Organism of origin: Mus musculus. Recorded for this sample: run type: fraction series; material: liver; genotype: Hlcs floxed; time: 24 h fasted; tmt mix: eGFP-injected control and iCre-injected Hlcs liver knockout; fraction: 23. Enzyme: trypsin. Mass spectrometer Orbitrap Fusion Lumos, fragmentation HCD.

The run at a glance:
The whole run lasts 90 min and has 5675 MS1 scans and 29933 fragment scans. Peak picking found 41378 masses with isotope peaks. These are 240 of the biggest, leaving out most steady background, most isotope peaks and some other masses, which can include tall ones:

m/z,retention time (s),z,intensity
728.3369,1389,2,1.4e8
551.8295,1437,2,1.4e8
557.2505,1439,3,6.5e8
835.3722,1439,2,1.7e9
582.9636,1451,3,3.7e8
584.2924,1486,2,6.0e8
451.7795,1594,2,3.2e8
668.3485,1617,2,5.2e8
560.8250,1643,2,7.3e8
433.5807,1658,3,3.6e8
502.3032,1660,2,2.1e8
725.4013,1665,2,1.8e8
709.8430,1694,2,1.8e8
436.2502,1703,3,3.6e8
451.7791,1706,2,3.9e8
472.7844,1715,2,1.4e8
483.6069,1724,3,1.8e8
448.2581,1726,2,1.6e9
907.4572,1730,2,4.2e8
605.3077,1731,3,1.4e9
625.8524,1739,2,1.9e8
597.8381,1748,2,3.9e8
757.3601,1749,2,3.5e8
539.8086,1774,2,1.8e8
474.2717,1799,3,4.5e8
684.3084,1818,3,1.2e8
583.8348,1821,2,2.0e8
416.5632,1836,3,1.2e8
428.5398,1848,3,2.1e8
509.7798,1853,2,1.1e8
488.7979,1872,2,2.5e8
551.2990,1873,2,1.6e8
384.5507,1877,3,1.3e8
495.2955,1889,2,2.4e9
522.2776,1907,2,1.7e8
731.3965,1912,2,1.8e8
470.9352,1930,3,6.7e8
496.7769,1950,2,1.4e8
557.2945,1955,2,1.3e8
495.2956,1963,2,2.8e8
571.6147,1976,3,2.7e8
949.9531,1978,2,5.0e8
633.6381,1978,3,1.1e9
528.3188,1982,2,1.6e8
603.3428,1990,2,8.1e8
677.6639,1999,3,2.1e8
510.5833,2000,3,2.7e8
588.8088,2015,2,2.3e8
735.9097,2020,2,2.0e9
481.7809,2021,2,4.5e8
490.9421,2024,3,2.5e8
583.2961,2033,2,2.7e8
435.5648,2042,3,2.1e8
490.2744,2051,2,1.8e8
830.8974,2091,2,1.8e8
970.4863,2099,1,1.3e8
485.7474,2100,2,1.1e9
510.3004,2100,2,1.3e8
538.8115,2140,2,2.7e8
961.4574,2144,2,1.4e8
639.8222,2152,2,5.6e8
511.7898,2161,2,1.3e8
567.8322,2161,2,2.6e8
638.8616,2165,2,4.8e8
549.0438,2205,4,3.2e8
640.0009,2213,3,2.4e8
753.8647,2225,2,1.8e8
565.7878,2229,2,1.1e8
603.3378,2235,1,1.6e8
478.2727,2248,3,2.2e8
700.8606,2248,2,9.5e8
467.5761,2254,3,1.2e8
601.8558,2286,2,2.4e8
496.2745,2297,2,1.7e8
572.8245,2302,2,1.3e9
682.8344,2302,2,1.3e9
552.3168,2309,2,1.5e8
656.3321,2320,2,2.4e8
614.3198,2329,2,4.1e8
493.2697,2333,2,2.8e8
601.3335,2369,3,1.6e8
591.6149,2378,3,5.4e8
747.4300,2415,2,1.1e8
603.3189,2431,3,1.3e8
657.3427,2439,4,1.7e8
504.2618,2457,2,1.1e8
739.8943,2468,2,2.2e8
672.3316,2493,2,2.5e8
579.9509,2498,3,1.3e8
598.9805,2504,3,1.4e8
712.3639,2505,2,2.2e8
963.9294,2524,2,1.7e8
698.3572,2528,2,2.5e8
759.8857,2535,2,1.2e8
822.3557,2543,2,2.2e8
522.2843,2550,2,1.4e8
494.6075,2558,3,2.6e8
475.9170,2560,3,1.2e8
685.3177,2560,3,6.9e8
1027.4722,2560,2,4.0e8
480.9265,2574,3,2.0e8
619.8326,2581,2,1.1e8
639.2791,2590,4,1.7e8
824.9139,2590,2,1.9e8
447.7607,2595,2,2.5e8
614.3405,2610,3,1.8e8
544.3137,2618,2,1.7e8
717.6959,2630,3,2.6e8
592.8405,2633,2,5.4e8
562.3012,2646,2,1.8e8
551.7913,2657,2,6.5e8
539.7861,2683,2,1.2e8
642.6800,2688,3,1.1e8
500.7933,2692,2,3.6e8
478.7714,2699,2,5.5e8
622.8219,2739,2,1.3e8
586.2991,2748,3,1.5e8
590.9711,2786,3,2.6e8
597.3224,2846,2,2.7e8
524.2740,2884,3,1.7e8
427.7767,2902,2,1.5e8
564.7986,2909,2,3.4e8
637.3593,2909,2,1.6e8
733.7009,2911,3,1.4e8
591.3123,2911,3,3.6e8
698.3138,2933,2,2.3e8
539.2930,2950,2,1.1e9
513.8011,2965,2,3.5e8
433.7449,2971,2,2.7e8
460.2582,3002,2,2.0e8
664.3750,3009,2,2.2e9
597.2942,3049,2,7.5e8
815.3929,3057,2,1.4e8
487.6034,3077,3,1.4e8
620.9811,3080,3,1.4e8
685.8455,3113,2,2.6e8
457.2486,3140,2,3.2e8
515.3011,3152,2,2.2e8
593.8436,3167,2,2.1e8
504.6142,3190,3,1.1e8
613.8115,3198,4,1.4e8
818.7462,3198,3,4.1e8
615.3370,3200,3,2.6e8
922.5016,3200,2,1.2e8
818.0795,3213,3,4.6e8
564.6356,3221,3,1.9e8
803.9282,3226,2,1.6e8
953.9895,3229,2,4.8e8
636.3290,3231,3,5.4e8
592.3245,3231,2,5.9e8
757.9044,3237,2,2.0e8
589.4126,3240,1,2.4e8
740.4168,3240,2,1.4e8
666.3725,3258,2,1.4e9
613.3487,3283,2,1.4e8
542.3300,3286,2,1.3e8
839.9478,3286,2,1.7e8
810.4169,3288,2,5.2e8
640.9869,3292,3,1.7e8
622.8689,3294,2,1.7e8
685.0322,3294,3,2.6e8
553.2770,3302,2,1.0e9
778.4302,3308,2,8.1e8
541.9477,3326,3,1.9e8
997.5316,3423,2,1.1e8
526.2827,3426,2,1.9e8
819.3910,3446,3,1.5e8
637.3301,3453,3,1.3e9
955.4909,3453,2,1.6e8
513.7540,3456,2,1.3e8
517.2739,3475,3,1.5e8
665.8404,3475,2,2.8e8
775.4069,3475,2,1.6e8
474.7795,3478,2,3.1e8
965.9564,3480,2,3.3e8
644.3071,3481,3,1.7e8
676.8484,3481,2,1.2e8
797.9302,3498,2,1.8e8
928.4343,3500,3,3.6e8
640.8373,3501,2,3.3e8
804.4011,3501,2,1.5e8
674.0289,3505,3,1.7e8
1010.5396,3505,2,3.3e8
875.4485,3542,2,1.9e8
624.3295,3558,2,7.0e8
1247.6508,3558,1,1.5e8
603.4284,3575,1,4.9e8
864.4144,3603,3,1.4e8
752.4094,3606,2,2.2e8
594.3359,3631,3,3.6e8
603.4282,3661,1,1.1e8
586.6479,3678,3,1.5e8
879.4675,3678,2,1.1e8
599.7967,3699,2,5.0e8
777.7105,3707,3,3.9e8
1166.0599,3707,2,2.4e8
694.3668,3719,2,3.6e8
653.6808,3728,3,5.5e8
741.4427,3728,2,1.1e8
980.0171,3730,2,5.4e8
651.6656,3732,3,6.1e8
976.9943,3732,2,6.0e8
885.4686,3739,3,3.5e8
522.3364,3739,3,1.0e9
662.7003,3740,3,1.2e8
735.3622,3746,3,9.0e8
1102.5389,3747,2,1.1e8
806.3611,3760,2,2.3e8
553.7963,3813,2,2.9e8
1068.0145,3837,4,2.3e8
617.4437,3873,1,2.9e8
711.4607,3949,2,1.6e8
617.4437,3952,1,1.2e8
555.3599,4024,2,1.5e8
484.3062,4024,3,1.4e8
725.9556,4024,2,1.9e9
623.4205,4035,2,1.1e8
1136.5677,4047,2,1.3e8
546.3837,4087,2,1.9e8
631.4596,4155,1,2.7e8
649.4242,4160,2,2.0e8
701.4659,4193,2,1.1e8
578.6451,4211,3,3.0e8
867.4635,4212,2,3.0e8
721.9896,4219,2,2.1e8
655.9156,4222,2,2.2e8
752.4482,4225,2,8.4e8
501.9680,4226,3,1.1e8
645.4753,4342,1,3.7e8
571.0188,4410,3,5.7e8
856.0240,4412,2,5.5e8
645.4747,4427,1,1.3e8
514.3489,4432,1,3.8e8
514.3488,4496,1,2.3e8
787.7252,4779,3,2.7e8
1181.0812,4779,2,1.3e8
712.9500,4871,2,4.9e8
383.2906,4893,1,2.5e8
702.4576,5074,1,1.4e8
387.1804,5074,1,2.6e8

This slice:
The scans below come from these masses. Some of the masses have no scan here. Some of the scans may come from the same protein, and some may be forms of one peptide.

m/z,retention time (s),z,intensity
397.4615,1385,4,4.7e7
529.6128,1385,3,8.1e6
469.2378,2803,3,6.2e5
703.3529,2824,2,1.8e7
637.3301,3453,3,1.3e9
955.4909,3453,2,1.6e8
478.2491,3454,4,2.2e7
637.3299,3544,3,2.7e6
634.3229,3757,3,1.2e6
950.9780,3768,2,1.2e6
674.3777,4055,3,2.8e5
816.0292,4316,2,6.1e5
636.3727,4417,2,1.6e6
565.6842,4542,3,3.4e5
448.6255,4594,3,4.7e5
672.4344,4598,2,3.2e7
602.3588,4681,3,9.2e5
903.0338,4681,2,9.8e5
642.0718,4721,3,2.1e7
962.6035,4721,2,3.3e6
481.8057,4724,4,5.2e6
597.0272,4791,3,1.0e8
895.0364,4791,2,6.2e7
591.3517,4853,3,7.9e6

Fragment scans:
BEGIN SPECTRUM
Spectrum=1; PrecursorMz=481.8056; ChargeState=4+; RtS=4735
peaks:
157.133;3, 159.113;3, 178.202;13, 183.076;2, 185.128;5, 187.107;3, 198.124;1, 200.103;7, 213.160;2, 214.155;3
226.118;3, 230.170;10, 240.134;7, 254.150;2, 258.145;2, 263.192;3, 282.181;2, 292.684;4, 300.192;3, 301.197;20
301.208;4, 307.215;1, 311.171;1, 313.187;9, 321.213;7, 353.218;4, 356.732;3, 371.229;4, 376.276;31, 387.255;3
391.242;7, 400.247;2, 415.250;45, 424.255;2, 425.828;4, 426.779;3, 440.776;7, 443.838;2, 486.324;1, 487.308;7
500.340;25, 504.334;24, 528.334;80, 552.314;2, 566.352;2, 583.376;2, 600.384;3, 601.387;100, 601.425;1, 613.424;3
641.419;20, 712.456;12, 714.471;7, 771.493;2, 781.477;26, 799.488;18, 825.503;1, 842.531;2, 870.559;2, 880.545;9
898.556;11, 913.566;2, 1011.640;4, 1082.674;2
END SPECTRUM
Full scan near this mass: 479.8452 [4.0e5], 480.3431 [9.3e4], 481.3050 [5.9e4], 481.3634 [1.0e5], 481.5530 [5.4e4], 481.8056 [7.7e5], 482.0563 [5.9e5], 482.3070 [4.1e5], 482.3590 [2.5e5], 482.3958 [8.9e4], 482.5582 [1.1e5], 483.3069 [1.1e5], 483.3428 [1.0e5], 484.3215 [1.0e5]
Labelled peaks: y1 +K(tmt) (376.28), y2 +Q (504.33), y3 +P (601.39), y3^2+ (301.20), y4 +I (714.47), y5 +Q (842.53), y6 +A (913.57), b1 +(tmt)-A (301.21), b2 +N (415.25), b3 +L (528.33), b4 +I (641.42), b5 +A (712.46), b6 +S (799.49), b7 +V (898.56), b8 +L (1011.64), b9 +A (1082.67), y2-H2O (486.32), y2-NH3 (487.31), y3-H2O (583.38), y3-NH3^2+ (292.68), y5-NH3 (825.50), b6-H2O (781.48), b7-H2O (880.55), a2 (387.26), a3 (500.34), a4 (613.42), a6 (771.49), a7 (870.56), IA-CO internal (157.13), SV-CO internal (159.11), IA internal (185.13), SV internal (187.11), PQ-CO internal (198.12), AQ internal (200.10), VL internal (213.16), PQ internal (226.12), ASV-H2O internal (240.13), ASV internal (258.15), SVL-H2O internal (282.18), SVL internal (300.19), LAQ internal (313.19), IASV internal (371.23), tag ion (230.17)
Rank 1: (tmt)-ANLIASVLAQIPQK(tmt) (confident)
From: UDP-glucuronosyltransferase 2A3 (Ugt2a3, Q8BWQ1)

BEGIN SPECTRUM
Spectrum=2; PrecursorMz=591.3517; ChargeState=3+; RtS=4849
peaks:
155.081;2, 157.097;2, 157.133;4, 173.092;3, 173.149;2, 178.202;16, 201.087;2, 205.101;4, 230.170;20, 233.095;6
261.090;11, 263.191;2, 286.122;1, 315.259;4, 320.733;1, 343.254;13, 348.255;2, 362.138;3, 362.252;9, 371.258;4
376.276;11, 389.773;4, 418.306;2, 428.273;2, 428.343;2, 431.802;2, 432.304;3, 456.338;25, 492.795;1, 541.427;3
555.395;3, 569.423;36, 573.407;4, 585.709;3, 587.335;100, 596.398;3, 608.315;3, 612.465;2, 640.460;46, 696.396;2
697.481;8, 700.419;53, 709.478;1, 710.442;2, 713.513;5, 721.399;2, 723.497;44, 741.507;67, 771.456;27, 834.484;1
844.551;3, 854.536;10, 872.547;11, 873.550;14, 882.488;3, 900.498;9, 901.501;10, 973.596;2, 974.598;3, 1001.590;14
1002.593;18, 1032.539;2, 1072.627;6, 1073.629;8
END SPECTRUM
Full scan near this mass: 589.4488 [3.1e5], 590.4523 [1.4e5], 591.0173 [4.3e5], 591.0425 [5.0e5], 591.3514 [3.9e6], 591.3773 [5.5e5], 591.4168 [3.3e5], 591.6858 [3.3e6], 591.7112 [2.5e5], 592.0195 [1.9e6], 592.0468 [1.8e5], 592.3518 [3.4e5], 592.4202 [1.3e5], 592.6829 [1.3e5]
Labelled peaks: y1 +K(tmt) (376.28), y4 +N(-nh3)GG (587.34), y5 +L (700.42), y6 +A (771.46), y7 +E (900.50), b1 +(tmt)-L (343.25), b2 +L (456.34), b3 +L (569.42), b4 +A (640.46), b5 +T (741.51), b6 +M (872.55), b7 +E (1001.59), b8 +A (1072.63), y7-H2O (882.49), b5-H2O (723.50), b6-H2O (854.54), a1 (315.26), a2 (428.34), a3 (541.43), a4 (612.47), a5 (713.51), a6 (844.55), a7 (973.60), AT-H2O internal (155.08), AT internal (173.09), EA internal (201.09), TM-CO internal (205.10), TM internal (233.10), ME internal (261.09), TME internal (362.14), tag ion (230.17), y7 iso1 (901.50), b8 iso1 (1073.63)
Rank 1: (tmt)-LLLATMEALN(-nh3)GGK(tmt) (leaning)
From: Aldehyde dehydrogenase 1A1 (Aldh1a1, P24549), if the peptide is right

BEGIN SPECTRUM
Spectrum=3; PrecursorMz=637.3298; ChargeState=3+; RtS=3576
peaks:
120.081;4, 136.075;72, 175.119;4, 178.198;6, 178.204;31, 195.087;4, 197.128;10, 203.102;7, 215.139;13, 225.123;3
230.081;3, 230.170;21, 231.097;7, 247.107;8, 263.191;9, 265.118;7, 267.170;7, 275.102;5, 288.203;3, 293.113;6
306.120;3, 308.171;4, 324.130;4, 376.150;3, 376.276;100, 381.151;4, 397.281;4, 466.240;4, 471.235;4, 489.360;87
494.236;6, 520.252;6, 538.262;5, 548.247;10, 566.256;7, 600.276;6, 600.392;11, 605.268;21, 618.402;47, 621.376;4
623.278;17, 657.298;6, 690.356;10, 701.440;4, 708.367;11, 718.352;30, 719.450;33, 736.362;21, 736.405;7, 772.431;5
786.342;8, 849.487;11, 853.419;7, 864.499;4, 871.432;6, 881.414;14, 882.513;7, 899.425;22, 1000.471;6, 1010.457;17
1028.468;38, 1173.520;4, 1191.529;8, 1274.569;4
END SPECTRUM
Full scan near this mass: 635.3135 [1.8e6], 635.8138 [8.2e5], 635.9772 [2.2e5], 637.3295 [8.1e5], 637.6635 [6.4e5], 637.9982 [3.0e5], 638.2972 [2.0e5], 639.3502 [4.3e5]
Labelled peaks: y1 +K(tmt) (376.28), y2 +L (489.36), y3 +E (618.40), y4 +T (719.45), y5 +Y (882.51), b5 (566.26), b6 +G (623.28), b7 +L (736.36), b8 +Y (899.43), b9 +E (1028.47), b10 +Y (1191.53), y3-H2O (600.39), y4-H2O (701.44), y5-H2O (864.50), b2-H2O (225.12), b5-H2O (548.25), b6-H2O (605.27), b7-H2O (718.35), b8-H2O (881.41), b9-H2O (1010.46), b10-H2O (1173.52), b11-H2O (1274.57), a2 (215.14), a5 (538.26), a7 (708.37), a8 (871.43), a9 (1000.47), HG internal (195.09), TE-CO internal (203.10), TE internal (231.10), YT-H2O internal (247.11), YT internal (265.12), YE-H2O internal (275.10), YE internal (293.11), GEH-H2O internal (306.12), HGL internal (308.17), GEH internal (324.13), GEHG internal (381.15), HGLY internal (471.24), Imm-Y (136.08), tag ion (230.17)
Rank 1: ELGEHGLYEYTELK(tmt) (confident)
From: Aldehyde dehydrogenase 1A1 (Aldh1a1, P24549) (or a close relative)

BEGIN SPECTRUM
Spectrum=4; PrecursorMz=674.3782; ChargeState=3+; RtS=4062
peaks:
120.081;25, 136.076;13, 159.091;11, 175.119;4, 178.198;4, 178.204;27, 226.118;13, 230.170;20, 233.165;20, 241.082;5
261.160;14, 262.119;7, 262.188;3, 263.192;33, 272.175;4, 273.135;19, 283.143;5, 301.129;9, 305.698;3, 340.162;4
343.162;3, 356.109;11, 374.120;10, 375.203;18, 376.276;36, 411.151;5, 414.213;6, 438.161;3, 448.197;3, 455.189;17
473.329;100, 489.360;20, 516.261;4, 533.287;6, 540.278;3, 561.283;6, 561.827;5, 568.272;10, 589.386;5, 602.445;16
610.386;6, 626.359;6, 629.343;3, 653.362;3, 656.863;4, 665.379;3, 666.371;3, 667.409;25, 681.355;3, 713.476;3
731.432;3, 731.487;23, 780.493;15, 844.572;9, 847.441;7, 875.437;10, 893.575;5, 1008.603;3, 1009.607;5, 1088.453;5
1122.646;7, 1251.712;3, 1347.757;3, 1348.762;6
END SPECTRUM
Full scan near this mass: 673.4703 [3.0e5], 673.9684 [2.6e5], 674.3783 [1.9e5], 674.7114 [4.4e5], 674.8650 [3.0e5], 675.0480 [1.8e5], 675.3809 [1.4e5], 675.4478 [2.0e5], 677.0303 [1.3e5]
Labelled peaks: y1 +K(tmt) (376.28), y2 +P (473.33), y3 +H (610.39), y3^2+ (305.70), y4 +G (667.41), y5 +L (780.49), y6 +L (893.58), y7 +D (1008.60), y8 +N (1122.65), y8^2+ (561.83), y10 +PQ (1347.76), b2 +LF (261.16), b3 +N (375.20), b4 +W (561.28), y10-H2O^2+ (665.38), a2 (233.17), a4 (533.29), PQ internal (226.12), FN internal (262.12), NW-CO internal (273.14), NW internal (301.13), PQN internal (340.16), NDL internal (343.16), NWI internal (414.21), FNW internal (448.20), PQND internal (455.19), PQNDL internal (568.27), PQNDLL internal (681.36), Imm-F (120.08), Imm-W (159.09), tag ion (230.17)
Rank 1: LFNWIPQNDLLGHPK(tmt) (confident)
From: UDP-glucuronosyltransferase 2A3 (Ugt2a3, Q8BWQ1)

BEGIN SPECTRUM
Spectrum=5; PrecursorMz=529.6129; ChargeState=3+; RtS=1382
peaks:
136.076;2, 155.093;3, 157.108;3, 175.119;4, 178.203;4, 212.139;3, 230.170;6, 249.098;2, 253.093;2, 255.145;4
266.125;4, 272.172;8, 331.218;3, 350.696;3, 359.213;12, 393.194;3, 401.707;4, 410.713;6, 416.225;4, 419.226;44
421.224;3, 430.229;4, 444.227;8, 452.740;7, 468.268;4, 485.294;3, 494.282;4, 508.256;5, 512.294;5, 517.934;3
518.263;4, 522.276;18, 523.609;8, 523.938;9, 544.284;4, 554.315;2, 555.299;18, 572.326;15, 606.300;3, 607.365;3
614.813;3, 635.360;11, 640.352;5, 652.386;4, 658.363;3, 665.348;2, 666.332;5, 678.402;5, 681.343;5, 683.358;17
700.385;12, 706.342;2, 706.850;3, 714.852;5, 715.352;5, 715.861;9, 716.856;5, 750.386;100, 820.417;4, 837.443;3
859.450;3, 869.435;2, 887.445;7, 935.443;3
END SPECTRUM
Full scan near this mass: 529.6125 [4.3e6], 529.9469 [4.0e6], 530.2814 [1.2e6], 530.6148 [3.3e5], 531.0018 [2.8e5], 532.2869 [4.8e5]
Labelled peaks: y1 +R (175.12), y2 +P (272.17), y4 +GR (485.29), y5 +S (572.33), y6 +Q (700.39), y6^2+ (350.70), y7 +H (837.44), y7^2+ (419.23), y10^2+ +YLD (614.81), b1 +(tmt)-E (359.21), b2 +Y (522.28), b3 +L (635.36), b4 +D (750.39), b5 +H (887.45), b5^2+ (444.23), b6^2+ +Q (508.26), y1-H2O (157.11), y2-NH3 (255.15), y4-NH3 (468.27), y5-H2O (554.32), y5-NH3 (555.30), y6-NH3 (683.36), y7-NH3 (820.42), y7-NH3^2+ (410.71), y8-NH3 (935.44), y10-NH3^2+ (606.30), b5-H2O (869.44), a1 (331.22), a2 (494.28), a3 (607.37), a5 (859.45), precursor-H2O^3+ (523.61), precursor-NH3^3+ (523.94), DH internal (253.09), HQ internal (266.13), Imm-Y (136.08), tag ion (230.17)
Rank 1: (tmt)-EYLDHQSGRPR (confident)
From: Glycine N-acyltransferase-like protein (Gm4952, Q5FW57)

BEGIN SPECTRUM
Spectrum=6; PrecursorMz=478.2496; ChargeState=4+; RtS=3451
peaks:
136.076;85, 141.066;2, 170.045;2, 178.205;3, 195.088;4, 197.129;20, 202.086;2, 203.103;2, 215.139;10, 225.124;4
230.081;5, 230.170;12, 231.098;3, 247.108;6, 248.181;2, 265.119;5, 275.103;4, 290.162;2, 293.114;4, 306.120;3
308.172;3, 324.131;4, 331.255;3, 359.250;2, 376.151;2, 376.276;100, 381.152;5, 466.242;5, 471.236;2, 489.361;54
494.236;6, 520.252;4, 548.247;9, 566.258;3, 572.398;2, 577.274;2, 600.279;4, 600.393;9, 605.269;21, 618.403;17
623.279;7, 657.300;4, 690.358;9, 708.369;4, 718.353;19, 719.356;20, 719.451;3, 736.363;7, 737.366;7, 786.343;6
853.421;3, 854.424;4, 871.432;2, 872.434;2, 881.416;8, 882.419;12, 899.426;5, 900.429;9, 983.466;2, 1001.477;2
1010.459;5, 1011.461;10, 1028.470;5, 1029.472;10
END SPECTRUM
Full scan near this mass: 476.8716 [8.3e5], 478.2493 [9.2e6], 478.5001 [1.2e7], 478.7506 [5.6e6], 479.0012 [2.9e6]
Same neutral mass as scan 3, at another charge, but 2 min earlier. The peaks in common include scan 3's b6, b7, b8, b9, y1, y2, y3 and y4.
Labelled peaks: y1 +K(tmt) (376.28), y2 +L (489.36), y3 +E (618.40), y4 +T (719.45), b5 (566.26), b6 +G (623.28), b7 +L (736.36), b8 +Y (899.43), b9 +E (1028.47), y1-NH3 (359.25), y3-H2O (600.39), b2-H2O (225.12), b5-H2O (548.25), b6-H2O (605.27), b7-H2O (718.35), b8-H2O (881.42), b9-H2O (1010.46), a2 (215.14), a7 (708.37), a8 (871.43), HG internal (195.09), TE-CO internal (203.10), TE internal (231.10), YT-H2O internal (247.11), YT internal (265.12), YE-H2O internal (275.10), YE internal (293.11), GEH-H2O internal (306.12), HGL internal (308.17), GEH internal (324.13), GEHG internal (381.15), HGLY internal (471.24), Imm-Y (136.08), tag ion (230.17)
Rank 1: ELGEHGLYEYTELK(tmt) (confident)
From: Aldehyde dehydrogenase 1A1 (Aldh1a1, P24549) (or a close relative)

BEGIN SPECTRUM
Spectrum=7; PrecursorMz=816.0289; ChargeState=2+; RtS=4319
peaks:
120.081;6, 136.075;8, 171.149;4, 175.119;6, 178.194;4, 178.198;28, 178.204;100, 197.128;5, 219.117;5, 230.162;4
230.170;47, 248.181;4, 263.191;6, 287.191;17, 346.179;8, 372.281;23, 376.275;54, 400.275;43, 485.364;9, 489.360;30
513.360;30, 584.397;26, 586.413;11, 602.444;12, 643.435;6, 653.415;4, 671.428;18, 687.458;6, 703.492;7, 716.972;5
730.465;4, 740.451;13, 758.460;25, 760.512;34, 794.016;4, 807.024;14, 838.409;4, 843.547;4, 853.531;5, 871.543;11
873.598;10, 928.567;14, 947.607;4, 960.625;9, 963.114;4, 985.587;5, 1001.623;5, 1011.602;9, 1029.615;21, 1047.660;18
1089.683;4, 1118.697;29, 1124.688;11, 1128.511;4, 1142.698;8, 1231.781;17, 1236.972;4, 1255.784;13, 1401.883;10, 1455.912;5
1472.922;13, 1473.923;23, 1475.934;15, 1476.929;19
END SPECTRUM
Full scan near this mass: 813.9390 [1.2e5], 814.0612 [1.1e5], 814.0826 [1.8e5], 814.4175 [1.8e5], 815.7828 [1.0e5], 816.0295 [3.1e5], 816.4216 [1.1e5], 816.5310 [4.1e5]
Labelled peaks: y1 +K(tmt) (376.28), y2 +L (489.36), y3 +I (602.44), y4 +T (703.49), y5 +G (760.51), y6 +I (873.60), y7 +S (960.63), y8 +S (1047.66), y9 +A (1118.70), y10 +I (1231.78), b1 +(tmt)-G (287.19), b2 +I (400.28), b3 +I (513.36), b4 +A (584.40), b5 +S (671.43), b6 +S (758.46), b7 +I (871.54), b8 +G (928.57), b9 +T (1029.62), b10 +I (1142.70), b11 +L (1255.78), b5-H2O (653.42), b6-H2O (740.45), b7-H2O (853.53), b9-H2O (1011.60), b10-H2O (1124.69), a2 (372.28), a3 (485.36), a5 (643.44), a6 (730.47), a7 (843.55), a9 (1001.62), precursor-H2O^2+ (807.02), tag ion (230.17)
Rank 1: (tmt)-GIIASSIGTILK(tmt) (confident)
From: CTP synthase 2 (Ctps2, P70303)

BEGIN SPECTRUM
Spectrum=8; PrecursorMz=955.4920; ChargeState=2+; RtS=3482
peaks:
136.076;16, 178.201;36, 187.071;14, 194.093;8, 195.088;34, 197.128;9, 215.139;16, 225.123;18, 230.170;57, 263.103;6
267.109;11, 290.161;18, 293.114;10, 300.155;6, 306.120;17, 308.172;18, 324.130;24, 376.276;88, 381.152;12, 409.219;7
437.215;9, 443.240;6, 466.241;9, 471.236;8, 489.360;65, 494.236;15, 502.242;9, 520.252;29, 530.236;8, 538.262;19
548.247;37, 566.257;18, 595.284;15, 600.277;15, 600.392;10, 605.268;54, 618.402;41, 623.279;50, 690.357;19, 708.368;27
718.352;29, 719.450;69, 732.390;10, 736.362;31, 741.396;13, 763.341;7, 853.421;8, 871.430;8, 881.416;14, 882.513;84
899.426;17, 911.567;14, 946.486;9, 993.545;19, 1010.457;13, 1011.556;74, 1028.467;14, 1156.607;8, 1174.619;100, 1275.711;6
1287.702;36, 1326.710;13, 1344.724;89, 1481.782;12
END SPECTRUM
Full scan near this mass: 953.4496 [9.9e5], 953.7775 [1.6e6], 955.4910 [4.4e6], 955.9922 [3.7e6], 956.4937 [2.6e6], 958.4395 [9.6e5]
Same neutral mass as scan 6, in a different charge state. The peaks in common include scan 6's b6, b7, b8, b9, y1, y2, y3 and y4.
Labelled peaks: y1 +K(tmt) (376.28), y2 +L (489.36), y3 +E (618.40), y4 +T (719.45), y5 +Y (882.51), y6 +E (1011.56), y7 +Y (1174.62), y8 +L (1287.70), y9 +G (1344.72), y10 +H (1481.78), y10^2+ (741.40), b3 +ELG (300.16), b5 +EH (566.26), b6 +G (623.28), b7 +L (736.36), b8 +Y (899.43), b9 +E (1028.47), y3-H2O (600.39), y6-H2O (993.55), y7-H2O (1156.61), y9-H2O (1326.71), y10-H2O^2+ (732.39), b2-H2O (225.12), b5-H2O (548.25), b6-H2O (605.27), b7-H2O (718.35), b8-H2O (881.42), b9-H2O (1010.46), a2 (215.14), a5 (538.26), a6 (595.28), a7 (708.37), a8 (871.43), precursor-H2O^2+ (946.49), GE internal (187.07), HG internal (195.09), EH internal (267.11), YE internal (293.11), GEH-H2O internal (306.12), HGL internal (308.17), GEH internal (324.13), GEHG internal (381.15), LGEH internal (437.22), HGLY internal (471.24), Imm-Y (136.08), tag ion (230.17)
Rank 1: ELGEHGLYEYTELK(tmt) (confident)
From: Aldehyde dehydrogenase 1A1 (Aldh1a1, P24549) (or a close relative)

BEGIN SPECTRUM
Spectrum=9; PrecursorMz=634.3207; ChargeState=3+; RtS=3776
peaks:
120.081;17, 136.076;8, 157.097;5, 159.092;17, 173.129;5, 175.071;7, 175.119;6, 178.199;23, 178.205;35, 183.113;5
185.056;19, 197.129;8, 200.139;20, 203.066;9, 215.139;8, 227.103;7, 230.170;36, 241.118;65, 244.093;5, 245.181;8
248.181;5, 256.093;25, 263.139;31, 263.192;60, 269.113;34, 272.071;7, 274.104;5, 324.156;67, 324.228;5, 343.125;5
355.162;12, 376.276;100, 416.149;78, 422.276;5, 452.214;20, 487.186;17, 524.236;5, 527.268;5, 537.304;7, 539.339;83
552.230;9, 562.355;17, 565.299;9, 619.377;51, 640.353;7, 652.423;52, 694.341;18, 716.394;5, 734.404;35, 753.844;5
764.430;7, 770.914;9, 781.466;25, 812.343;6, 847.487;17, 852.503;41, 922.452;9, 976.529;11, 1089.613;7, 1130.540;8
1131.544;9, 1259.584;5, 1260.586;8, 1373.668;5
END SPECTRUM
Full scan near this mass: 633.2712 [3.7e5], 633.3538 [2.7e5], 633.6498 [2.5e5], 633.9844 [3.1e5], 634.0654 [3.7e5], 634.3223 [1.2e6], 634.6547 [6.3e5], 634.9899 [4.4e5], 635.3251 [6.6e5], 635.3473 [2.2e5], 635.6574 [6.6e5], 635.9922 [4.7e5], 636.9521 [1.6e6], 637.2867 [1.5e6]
Labelled peaks: y1 +K(tmt) (376.28), y2 +W (562.36), y3 +G (619.38), y4 +D (734.40), y5 +L (847.49), y6 +E (976.53), y7 +L (1089.61), y11^2+ (770.91), b2 +DS (203.07), b3 +A (274.10), b8 (812.34), y4-H2O (716.39), b2-H2O (185.06), b3-H2O (256.09), b4-H2O (343.13), a2 (175.07), PPE internal (324.16), PEQ internal (355.16), PPEQ internal (452.21), PPEQL internal (565.30), PPEQLE internal (694.34), Imm-W (159.09), tag ion (230.17)
Rank 1: DSASPPEQLELDGWK(tmt) (confident)
From: tRNA methyltransferase 10 homolog C (Trmt10c, Q3UFY8)

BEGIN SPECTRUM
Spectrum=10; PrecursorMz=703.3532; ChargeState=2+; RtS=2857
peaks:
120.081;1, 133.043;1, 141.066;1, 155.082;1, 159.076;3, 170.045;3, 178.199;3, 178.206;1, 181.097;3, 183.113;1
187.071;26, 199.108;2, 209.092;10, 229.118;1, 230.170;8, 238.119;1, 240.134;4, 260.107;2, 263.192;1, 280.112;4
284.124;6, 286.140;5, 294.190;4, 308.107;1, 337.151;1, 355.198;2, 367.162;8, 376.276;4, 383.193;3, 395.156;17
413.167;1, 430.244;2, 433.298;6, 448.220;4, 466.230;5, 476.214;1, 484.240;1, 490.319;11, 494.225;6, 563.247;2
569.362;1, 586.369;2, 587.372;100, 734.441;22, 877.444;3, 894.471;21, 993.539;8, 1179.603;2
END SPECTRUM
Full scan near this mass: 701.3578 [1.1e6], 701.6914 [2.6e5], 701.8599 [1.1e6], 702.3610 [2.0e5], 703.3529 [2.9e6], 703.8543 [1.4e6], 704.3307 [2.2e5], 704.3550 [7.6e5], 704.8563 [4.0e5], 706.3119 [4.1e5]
Labelled peaks: y1 +K(tmt) (376.28), y2 +G (433.30), y3 +G (490.32), y4 +P (587.37), y5 +F (734.44), y6 +C(cam) (894.47), y7 +V (993.54), y9 +GE (1179.60), b3 +EPG (284.12), b4 +E (413.17), y4-H2O (569.36), y6-NH3 (877.44), b2-H2O (209.09), b4-H2O (395.16), b5-H2O (494.23), a2 (199.11), PG internal (155.08), GE-CO internal (159.08), GE internal (187.07), EV internal (229.12), VC(cam) internal (260.11), C(cam)F-CO internal (280.11), GEV internal (286.14), C(cam)F internal (308.11), PGEV internal (383.19), Imm-F (120.08), Imm-C(cam) (133.04), tag ion (230.17)
Rank 1: EPGEVC(cam)FPGGK(tmt) (confident)
From: Peroxisomal coenzyme A diphosphatase NUDT7 (Nudt7, Q99P30)

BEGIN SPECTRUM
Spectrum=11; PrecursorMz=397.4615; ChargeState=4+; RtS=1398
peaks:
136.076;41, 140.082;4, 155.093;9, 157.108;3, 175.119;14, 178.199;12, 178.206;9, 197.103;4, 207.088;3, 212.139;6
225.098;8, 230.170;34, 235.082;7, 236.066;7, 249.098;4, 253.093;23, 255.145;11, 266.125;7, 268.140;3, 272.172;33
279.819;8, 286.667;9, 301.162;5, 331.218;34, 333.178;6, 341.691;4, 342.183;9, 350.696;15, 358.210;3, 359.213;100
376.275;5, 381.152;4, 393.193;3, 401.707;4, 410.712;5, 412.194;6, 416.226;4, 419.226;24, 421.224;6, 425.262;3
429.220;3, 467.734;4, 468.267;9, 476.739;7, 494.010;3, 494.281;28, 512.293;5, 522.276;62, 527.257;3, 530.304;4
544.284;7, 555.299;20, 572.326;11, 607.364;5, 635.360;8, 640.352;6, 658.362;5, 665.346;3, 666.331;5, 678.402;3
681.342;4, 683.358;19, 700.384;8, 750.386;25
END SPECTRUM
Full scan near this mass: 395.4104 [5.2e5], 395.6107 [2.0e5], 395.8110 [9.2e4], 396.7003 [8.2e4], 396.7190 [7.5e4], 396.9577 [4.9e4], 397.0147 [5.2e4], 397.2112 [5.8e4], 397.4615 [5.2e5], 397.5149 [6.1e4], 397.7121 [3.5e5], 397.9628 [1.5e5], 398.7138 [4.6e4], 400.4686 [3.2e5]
The same neutral mass as scan 5, in a different charge state and at about the same time. Recurring here: that scan's b3, b4, y1, y2, y5, y6, y6^2+ and y7^2+.
Labelled peaks: y1 +R (175.12), y2 +P (272.17), y5 +SGR (572.33), y5^2+ (286.67), y6 +Q (700.38), y6^2+ (350.70), y7^2+ +H (419.23), y7^3+ (279.82), y8^2+ +D (476.74), b1 +(tmt)-E (359.21), b2 +Y (522.28), b3 +L (635.36), b4 +D (750.39), y1-H2O (157.11), y2-NH3 (255.15), y4-NH3 (468.27), y5-NH3 (555.30), y6-NH3 (683.36), y6-H2O^2+ (341.69), y6-NH3^2+ (342.18), y7-NH3^2+ (410.71), y8-H2O^2+ (467.73), a1 (331.22), a2 (494.28), a3 (607.36), DH-CO internal (225.10), DH internal (253.09), HQ internal (266.13), SGR internal (301.16), DHQ internal (381.15), QSGR internal (429.22), Imm-Y (136.08), tag ion (230.17)
Rank 1: (tmt)-EYLDHQSGRPR (confident)
From: Glycine N-acyltransferase-like protein (Gm4952, Q5FW57)

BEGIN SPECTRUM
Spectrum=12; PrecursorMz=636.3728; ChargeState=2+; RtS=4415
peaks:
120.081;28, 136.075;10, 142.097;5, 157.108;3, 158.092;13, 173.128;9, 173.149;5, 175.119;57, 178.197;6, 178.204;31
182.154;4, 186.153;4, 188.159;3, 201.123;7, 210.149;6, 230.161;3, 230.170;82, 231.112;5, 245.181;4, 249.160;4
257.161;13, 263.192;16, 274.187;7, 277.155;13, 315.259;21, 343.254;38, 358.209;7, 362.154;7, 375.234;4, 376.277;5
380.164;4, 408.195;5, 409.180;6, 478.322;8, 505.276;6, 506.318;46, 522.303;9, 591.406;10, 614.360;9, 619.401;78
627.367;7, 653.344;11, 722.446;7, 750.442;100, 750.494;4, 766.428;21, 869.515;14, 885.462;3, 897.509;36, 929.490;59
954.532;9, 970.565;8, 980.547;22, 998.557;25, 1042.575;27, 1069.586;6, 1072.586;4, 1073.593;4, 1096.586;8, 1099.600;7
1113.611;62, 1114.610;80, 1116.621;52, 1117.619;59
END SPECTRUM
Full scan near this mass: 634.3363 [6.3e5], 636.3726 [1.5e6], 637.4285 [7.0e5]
Labelled peaks: y1 +R (175.12), y2 +V (274.19), y3 +T (375.23), y4 +F (522.30), y5 +M (653.34), y6 +L (766.43), y7 +Y (929.49), b1 +(tmt)-L (343.25), b2 +Y (506.32), b3 +L (619.40), b4 +M (750.44), b5 +F (897.51), b6 +T (998.56), y1-H2O (157.11), y1-NH3 (158.09), y2-NH3 (257.16), y3-NH3 (358.21), y4-NH3 (505.28), b6-H2O (980.55), a1 (315.26), a2 (478.32), a3 (591.41), a4 (722.45), a5 (869.52), a6 (970.57), precursor-H2O^2+ (627.37), TV-CO internal (173.13), TV internal (201.12), YL-CO internal (249.16), YL internal (277.16), MFT-H2O internal (362.15), MFT internal (380.16), YLM internal (408.20), Imm-F (120.08), Imm-Y (136.08), tag ion (230.17)
Rank 1: (tmt)-LYLMFTVR (confident)
From: Peroxisomal coenzyme A diphosphatase NUDT7 (Nudt7, Q99P30)

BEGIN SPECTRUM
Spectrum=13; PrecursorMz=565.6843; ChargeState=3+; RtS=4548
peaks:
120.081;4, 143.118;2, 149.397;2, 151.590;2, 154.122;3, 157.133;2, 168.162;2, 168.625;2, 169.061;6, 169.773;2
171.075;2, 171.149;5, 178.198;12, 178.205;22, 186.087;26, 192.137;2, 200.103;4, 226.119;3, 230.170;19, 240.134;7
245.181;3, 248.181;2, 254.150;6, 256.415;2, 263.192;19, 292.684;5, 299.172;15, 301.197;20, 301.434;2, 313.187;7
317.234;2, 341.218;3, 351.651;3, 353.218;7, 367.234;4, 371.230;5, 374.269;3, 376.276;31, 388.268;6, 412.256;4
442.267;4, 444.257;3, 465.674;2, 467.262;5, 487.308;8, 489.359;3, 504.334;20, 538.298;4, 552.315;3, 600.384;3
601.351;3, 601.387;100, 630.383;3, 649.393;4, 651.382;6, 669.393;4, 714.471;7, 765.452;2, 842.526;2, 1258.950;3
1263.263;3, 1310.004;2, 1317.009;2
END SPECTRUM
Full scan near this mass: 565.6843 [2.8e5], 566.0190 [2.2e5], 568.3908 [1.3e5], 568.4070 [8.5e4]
Compared with scan 1, the neutral mass is about 229.16 Da lighter. Shared peaks include scan 1's y1, y2, y3, y3^2+, y4 and y5. Moved by the same mass: scan 1's b2 to 186.09, b3 to 299.17, b4 to 412.26, b7 to 669.39.
Labelled peaks: y1 +K(tmt) (376.28), y2 +Q (504.33), y3 +P (601.39), y3^2+ (301.20), y4 +I (714.47), y5 +Q (842.53), b2 +AN (186.09), b3 +L (299.17), b4 +I (412.26), b7 +ASV (669.39), y2-NH3 (487.31), y3-NH3^2+ (292.68), b2-NH3 (169.06), b6-H2O (552.32), b7-H2O (651.38), b8-NH3 (765.45), AQ internal (200.10), PQ internal (226.12), LAQ internal (313.19), NLI internal (341.22), IASV internal (371.23), QIPQ internal (467.26), tag ion (230.17)
Rank 1: ANLIASVLAQIPQK(tmt) (confident)
From: UDP-glucuronosyltransferase 2A3 (Ugt2a3, Q8BWQ1)

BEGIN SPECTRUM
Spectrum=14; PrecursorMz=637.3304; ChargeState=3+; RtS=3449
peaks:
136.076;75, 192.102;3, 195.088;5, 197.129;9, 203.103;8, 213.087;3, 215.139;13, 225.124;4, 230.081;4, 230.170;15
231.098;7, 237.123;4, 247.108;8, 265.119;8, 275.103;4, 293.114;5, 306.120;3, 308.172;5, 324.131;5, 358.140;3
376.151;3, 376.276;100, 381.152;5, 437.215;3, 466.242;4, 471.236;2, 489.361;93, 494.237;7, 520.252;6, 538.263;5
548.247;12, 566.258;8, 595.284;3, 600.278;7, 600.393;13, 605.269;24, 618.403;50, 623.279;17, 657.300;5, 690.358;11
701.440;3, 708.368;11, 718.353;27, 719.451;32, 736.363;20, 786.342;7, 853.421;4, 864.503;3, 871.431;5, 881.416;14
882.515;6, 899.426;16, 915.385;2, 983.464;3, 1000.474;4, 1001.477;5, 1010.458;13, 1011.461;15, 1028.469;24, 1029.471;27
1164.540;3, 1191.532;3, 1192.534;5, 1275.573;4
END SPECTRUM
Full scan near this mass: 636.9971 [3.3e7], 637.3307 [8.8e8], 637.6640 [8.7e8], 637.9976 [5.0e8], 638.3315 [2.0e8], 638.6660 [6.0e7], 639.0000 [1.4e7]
Same neutral mass as scan 8, at another charge. Shared peaks include that scan's b7, b8, b9, y1, y2, y3, y4 and y5.
Labelled peaks: y1 +K(tmt) (376.28), y2 +L (489.36), y3 +E (618.40), y4 +T (719.45), y5 +Y (882.52), b5 (566.26), b6 +G (623.28), b7 +L (736.36), b8 +Y (899.43), b9 +E (1028.47), b10 +Y (1191.53), y3-H2O (600.39), y4-H2O (701.44), y5-H2O (864.50), b2-H2O (225.12), b5-H2O (548.25), b6-H2O (605.27), b7-H2O (718.35), b8-H2O (881.42), b9-H2O (1010.46), a2 (215.14), a5 (538.26), a6 (595.28), a7 (708.37), a8 (871.43), a9 (1000.47), HG internal (195.09), TE-CO internal (203.10), TE-H2O internal (213.09), TE internal (231.10), YT-CO internal (237.12), YT-H2O internal (247.11), YT internal (265.12), YE-H2O internal (275.10), YE internal (293.11), GEH-H2O internal (306.12), HGL internal (308.17), GEH internal (324.13), GEHG internal (381.15), LGEH internal (437.22), HGLY internal (471.24), Imm-Y (136.08), tag ion (230.17), a9 iso1 (1001.48), b9-H2O iso1 (1011.46), b9 iso1 (1029.47)
Rank 1: ELGEHGLYEYTELK(tmt) (confident)
From: Aldehyde dehydrogenase 1A1 (Aldh1a1, P24549) (or a close relative)

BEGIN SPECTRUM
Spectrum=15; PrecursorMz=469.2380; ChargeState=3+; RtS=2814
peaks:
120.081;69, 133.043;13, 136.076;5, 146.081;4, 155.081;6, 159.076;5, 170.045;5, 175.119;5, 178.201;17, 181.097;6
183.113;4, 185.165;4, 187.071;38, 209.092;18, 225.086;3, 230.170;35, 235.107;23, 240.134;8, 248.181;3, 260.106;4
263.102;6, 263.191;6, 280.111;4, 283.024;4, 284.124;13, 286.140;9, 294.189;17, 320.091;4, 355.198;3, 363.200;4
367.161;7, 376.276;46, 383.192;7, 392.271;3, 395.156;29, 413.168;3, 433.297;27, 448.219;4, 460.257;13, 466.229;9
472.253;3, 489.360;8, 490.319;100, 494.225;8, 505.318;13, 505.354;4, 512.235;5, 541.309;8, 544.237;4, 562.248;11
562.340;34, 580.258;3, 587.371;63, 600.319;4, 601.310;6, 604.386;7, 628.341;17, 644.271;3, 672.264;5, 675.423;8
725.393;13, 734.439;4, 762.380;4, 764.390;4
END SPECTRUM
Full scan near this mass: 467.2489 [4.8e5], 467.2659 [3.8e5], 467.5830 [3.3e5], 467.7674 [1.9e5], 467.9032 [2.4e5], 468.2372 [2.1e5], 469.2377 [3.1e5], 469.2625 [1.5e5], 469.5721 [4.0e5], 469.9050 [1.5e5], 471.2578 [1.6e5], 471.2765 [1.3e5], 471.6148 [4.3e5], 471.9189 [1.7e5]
Same neutral mass as scan 10, in a different charge state. Recurring here: that scan's b3, b4, y1, y2, y3, y4 and y5.
Labelled peaks: y1 +K(tmt) (376.28), y2 +G (433.30), y3 +G (490.32), y4 +P (587.37), y4^2+ (294.19), y5 +F (734.44), b3 +EPG (284.12), b4 +E (413.17), b5 +V (512.24), b6 +C(cam) (672.26), b2-H2O (209.09), b4-H2O (395.16), b5-H2O (494.23), a6 (644.27), PG internal (155.08), GE-CO internal (159.08), GE internal (187.07), VC(cam) internal (260.11), GEV internal (286.14), PGEV internal (383.19), Imm-F (120.08), Imm-C(cam) (133.04), tag ion (230.17)
Rank 1: EPGEVC(cam)FPGGK(tmt) (confident)
From: Peroxisomal coenzyme A diphosphatase NUDT7 (Nudt7, Q99P30)

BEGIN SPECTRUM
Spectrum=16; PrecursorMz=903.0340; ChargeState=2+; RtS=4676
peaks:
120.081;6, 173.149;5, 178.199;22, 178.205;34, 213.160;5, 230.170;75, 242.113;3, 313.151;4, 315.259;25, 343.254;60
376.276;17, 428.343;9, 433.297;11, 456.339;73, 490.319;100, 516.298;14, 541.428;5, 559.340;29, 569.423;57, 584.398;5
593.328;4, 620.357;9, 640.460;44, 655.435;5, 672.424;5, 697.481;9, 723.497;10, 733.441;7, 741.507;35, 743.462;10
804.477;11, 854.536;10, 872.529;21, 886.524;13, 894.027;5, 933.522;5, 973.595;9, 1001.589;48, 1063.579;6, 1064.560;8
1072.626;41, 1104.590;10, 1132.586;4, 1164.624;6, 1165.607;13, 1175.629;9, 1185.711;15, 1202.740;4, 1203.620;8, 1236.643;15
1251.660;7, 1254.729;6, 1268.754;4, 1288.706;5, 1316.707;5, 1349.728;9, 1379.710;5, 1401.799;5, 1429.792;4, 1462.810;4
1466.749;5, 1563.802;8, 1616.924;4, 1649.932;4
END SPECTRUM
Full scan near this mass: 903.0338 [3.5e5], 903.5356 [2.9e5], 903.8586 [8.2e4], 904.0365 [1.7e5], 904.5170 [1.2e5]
Labelled peaks: y1 +K(tmt) (376.28), y2 +G (433.30), y3 +G (490.32), y8 (1064.56), y9 +T (1165.61), y10 +A (1236.64), y11 +L (1349.73), y12 +L (1462.81), b1 +(tmt)-L (343.25), b2 +L (456.34), b3 +L (569.42), b4 +A (640.46), b5 +T (741.51), b12 (1429.79), b5-H2O (723.50), a1 (315.26), a2 (428.34), a3 (541.43), a12 (1401.80), precursor-H2O^2+ (894.03), tag ion (230.17)
Rank 1: (tmt)-LLLATM(ox)EALNGGK(tmt) (confident)
From: Aldehyde dehydrogenase 1A1 (Aldh1a1, P24549)

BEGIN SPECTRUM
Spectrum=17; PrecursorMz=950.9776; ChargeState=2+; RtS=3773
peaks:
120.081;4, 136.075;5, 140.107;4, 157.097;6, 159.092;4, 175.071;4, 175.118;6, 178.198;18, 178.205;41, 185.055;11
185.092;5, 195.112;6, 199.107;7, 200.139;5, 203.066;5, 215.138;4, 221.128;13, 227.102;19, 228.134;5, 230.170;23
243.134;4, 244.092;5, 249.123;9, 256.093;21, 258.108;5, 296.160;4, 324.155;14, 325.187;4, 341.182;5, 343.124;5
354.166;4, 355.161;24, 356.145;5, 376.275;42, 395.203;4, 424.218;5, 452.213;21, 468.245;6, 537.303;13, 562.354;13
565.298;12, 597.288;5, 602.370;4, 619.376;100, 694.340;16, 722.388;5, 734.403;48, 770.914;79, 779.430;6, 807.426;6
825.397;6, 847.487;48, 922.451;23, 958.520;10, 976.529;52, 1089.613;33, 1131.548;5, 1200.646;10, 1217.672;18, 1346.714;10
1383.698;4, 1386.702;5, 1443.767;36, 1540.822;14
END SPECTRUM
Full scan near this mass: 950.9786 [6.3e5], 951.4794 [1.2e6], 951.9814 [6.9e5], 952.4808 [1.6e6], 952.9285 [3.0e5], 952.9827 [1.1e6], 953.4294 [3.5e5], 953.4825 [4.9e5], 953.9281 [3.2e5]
The same neutral mass as scan 9, in a different charge state and at about the same time. Shared peaks include scan 9's y1, y2, y3, y4, y5, y6, y7 and y11^2+.
Labelled peaks: y1 +K(tmt) (376.28), y2 +W (562.35), y3 +G (619.38), y4 +D (734.40), y5 +L (847.49), y6 +E (976.53), y7 +L (1089.61), y8 +Q (1217.67), y9 +E (1346.71), y10 +P (1443.77), y10^2+ (722.39), y11 +P (1540.82), y11^2+ (770.91), b2 +DS (203.07), y6-H2O (958.52), y8-NH3 (1200.65), b2-H2O (185.06), b3-H2O (256.09), b4-H2O (343.12), a2 (175.07), SP-CO internal (157.10), SP internal (185.09), PP internal (195.11), PE-CO internal (199.11), LE-CO internal (215.14), PE internal (227.10), LE internal (243.13), EQ internal (258.11), PPE internal (324.16), PEQ internal (355.16), PPEQ internal (452.21), PEQL internal (468.25), PPEQL internal (565.30), PEQLE internal (597.29), PPEQLE internal (694.34), Imm-W (159.09), tag ion (230.17)
Rank 1: DSASPPEQLELDGWK(tmt) (confident)
From: tRNA methyltransferase 10 homolog C (Trmt10c, Q3UFY8)

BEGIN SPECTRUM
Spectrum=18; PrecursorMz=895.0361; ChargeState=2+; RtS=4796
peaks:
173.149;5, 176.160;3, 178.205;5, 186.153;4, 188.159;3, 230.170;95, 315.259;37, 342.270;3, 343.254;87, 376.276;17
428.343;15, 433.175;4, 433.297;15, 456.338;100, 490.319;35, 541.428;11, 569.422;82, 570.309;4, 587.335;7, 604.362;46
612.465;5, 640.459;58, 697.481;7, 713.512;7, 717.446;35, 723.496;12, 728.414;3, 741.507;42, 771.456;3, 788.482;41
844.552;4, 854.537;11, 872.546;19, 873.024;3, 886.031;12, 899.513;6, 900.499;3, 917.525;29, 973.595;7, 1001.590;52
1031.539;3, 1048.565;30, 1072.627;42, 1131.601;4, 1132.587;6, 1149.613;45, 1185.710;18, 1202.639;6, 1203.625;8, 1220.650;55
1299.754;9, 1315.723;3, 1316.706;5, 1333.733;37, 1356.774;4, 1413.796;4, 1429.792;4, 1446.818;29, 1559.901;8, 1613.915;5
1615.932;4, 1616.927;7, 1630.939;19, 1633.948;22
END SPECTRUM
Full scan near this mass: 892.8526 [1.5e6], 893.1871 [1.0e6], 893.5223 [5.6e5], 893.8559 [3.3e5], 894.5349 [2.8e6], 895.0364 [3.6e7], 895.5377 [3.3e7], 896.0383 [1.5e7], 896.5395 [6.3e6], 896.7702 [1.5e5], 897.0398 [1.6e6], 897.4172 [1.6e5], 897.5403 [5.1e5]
Against scan 16, the neutral mass is about 16.00 Da lighter. The peaks in common include that scan's b1, b2, b3, b4, b5, y1, y2 and y3. Moved by the same mass: that scan's b12 to 1413.80, y8 to 1048.57, y9 to 1149.61, y10 to 1220.65, y11 to 1333.73.
Labelled peaks: y1 +K(tmt) (376.28), y2 +G (433.30), y3 +G (490.32), y4 +N (604.36), y5 +L (717.45), y6 +A (788.48), y7 +E (917.53), y8 +M (1048.57), y9 +T (1149.61), y10 +A (1220.65), y11 +L (1333.73), y12 +L (1446.82), b1 +(tmt)-L (343.25), b2 +L (456.34), b3 +L (569.42), b4 +A (640.46), b5 +T (741.51), b6 +M (872.55), b7 +E (1001.59), b8 +A (1072.63), b9 +L (1185.71), b10 +N (1299.75), b11 +G (1356.77), b12 +G (1413.80), y4-NH3 (587.34), y6-NH3 (771.46), y7-H2O (899.51), y7-NH3 (900.50), y8-NH3 (1031.54), y9-H2O (1131.60), y9-NH3 (1132.59), y10-H2O (1202.64), y10-NH3 (1203.63), y11-H2O (1315.72), y11-NH3 (1316.71), y12-NH3 (1429.79), b5-H2O (723.50), b6-H2O (854.54), a1 (315.26), a2 (428.34), a3 (541.43), a4 (612.47), a5 (713.51), a6 (844.55), a7 (973.60), precursor-H2O^2+ (886.03), ATME internal (433.18), tag ion (230.17)
Rank 1: (tmt)-LLLATMEALNGGK(tmt) (confident)
From: Aldehyde dehydrogenase 1A1 (Aldh1a1, P24549)

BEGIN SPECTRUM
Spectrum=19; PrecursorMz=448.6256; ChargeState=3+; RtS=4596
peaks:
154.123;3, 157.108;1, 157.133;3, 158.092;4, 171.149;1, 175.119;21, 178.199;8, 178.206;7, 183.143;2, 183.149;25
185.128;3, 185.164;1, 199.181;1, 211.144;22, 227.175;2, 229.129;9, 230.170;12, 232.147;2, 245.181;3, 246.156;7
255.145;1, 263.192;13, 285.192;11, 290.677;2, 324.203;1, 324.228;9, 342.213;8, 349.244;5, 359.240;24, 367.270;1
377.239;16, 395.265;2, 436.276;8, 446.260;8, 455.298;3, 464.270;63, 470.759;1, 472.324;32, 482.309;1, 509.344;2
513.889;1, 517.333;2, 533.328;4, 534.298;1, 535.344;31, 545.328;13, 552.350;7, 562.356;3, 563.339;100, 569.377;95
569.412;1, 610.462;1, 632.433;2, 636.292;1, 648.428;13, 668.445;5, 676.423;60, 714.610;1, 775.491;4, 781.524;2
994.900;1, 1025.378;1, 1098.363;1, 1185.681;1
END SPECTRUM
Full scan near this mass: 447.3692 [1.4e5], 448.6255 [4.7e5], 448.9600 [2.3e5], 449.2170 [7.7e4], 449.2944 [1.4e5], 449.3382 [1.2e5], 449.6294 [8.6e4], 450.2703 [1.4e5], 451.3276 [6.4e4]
Labelled peaks: y1 +R (175.12), y2 +A (246.16), y3 +L (359.24), y4 +L (472.32), y5 +P (569.38), y5^2+ (285.19), y6 +V (668.45), y7 +L (781.52), b1 +(tmt)-F (377.24), b2 +S (464.27), b3 +V (563.34), b4 +L (676.42), b5 +V (775.49), y1-H2O (157.11), y1-NH3 (158.09), y2-NH3 (229.13), y3-NH3 (342.21), y4-NH3 (455.30), y5-NH3 (552.35), b2-H2O (446.26), b3-H2O (545.33), a1 (349.24), a2 (436.28), a3 (535.34), a4 (648.43), LA-CO internal (157.13), PL-CO internal (183.15), LA internal (185.13), LL-CO internal (199.18), PL internal (211.14), LL internal (227.18), PLL internal (324.23), PLLA internal (395.27), tag ion (230.17)
Rank 1: (tmt)-FSVLVPLLAR (confident)
From: Peroxisomal coenzyme A diphosphatase NUDT7 (Nudt7, Q99P30)

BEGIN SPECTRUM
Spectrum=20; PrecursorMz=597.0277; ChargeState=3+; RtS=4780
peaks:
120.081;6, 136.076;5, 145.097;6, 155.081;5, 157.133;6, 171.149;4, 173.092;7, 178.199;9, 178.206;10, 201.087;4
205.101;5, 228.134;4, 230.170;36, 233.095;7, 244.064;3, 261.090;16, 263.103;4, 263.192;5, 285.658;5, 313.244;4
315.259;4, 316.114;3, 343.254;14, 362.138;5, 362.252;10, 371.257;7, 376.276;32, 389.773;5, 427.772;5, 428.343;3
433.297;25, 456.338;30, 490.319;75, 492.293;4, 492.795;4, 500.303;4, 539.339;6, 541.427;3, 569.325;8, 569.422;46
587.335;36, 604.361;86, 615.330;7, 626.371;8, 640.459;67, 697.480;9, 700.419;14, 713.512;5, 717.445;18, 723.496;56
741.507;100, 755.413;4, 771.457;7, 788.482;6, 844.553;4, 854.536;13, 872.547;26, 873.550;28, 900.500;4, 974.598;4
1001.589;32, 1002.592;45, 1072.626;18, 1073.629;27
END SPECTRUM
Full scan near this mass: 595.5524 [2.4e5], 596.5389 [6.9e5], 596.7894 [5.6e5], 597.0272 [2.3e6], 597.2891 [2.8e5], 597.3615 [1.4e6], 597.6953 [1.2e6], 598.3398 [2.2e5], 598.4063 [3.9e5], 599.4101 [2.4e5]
Same neutral mass as scan 18, at another charge and at about the same time. Recurring here: that scan's b7, b8, y1, y2, y3, y4, y5 and y6.
Labelled peaks: y1 +K(tmt) (376.28), y2 +G (433.30), y3 +G (490.32), y4 +N (604.36), y5 +L (717.45), y6 +A (788.48), b1 +(tmt)-L (343.25), b2 +L (456.34), b3 +L (569.42), b4 +A (640.46), b5 +T (741.51), b6 +M (872.55), b7 +E (1001.59), b8 +A (1072.63), y4-NH3 (587.34), y5-NH3 (700.42), y6-NH3 (771.46), y7-NH3 (900.50), b5-H2O (723.50), b6-H2O (854.54), a1 (315.26), a2 (428.34), a3 (541.43), a5 (713.51), a6 (844.55), AT-CO internal (145.10), AT-H2O internal (155.08), AT internal (173.09), EA internal (201.09), TM-CO internal (205.10), LN internal (228.13), TM internal (233.10), ME internal (261.09), TME internal (362.14), tag ion (230.17), b6 iso1 (873.55)
Rank 1: (tmt)-LLLATMEALNGGK(tmt) (confident)
From: Aldehyde dehydrogenase 1A1 (Aldh1a1, P24549)

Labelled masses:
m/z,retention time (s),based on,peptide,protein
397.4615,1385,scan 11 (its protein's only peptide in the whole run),(tmt)-EYLDHQSGRPR,Gm4952 (rests on one peptide)
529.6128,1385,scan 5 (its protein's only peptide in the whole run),(tmt)-EYLDHQSGRPR,Gm4952 (rests on one peptide)
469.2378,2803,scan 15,EPGEVC(cam)FPGGK(tmt),Nudt7
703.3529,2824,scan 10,EPGEVC(cam)FPGGK(tmt),Nudt7
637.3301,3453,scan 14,ELGEHGLYEYTELK(tmt),Aldh1a1 (or a close relative)
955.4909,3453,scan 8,ELGEHGLYEYTELK(tmt),Aldh1a1 (or a close relative)
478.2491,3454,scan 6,ELGEHGLYEYTELK(tmt),Aldh1a1 (or a close relative)
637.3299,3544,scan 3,ELGEHGLYEYTELK(tmt),Aldh1a1 (or a close relative)
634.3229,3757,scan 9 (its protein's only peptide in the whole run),DSASPPEQLELDGWK(tmt),Trmt10c (rests on one peptide)
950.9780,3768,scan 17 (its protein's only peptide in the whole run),DSASPPEQLELDGWK(tmt),Trmt10c (rests on one peptide)
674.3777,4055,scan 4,LFNWIPQNDLLGHPK(tmt),Ugt2a3
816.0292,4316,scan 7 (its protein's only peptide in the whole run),(tmt)-GIIASSIGTILK(tmt),Ctps2 (rests on one peptide)
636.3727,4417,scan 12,(tmt)-LYLMFTVR,Nudt7
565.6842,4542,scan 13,ANLIASVLAQIPQK(tmt),Ugt2a3
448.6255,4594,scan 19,(tmt)-FSVLVPLLAR,Nudt7
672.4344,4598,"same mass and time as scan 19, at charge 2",(tmt)-FSVLVPLLAR,Nudt7
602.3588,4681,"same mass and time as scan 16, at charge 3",(tmt)-LLLATM(ox)EALNGGK(tmt),Aldh1a1
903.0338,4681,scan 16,(tmt)-LLLATM(ox)EALNGGK(tmt),Aldh1a1
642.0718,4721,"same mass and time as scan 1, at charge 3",(tmt)-ANLIASVLAQIPQK(tmt),Ugt2a3
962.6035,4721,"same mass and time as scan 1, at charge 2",(tmt)-ANLIASVLAQIPQK(tmt),Ugt2a3
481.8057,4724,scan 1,(tmt)-ANLIASVLAQIPQK(tmt),Ugt2a3
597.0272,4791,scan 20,(tmt)-LLLATMEALNGGK(tmt),Aldh1a1
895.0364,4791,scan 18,(tmt)-LLLATMEALNGGK(tmt),Aldh1a1
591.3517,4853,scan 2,(tmt)-LLLATMEALN(-nh3)GGK(tmt) (uncertain),"Aldh1a1, if the peptide is right"

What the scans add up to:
- Scans 1, 4 and 13: 2 peptides of UDP-glucuronosyltransferase 2A3 (Ugt2a3, Q8BWQ1). These scans cover residues 321-334 and 353-367 of its 534 residues.
- Scans 3, 6, 8, 14, 16, 18 and 20: 2 peptides of Aldehyde dehydrogenase 1A1 (Aldh1a1, P24549). These scans cover residues 101-113 and 477-490 of its 501 residues. 1 of the peptides could also come from a close relative. Scan 2 may belong here too.
- Scans 10, 12, 15 and 19: 3 peptides of Peroxisomal coenzyme A diphosphatase NUDT7 (Nudt7, Q99P30). These scans cover residues 40-49, 53-60 and 67-77 of its 236 residues.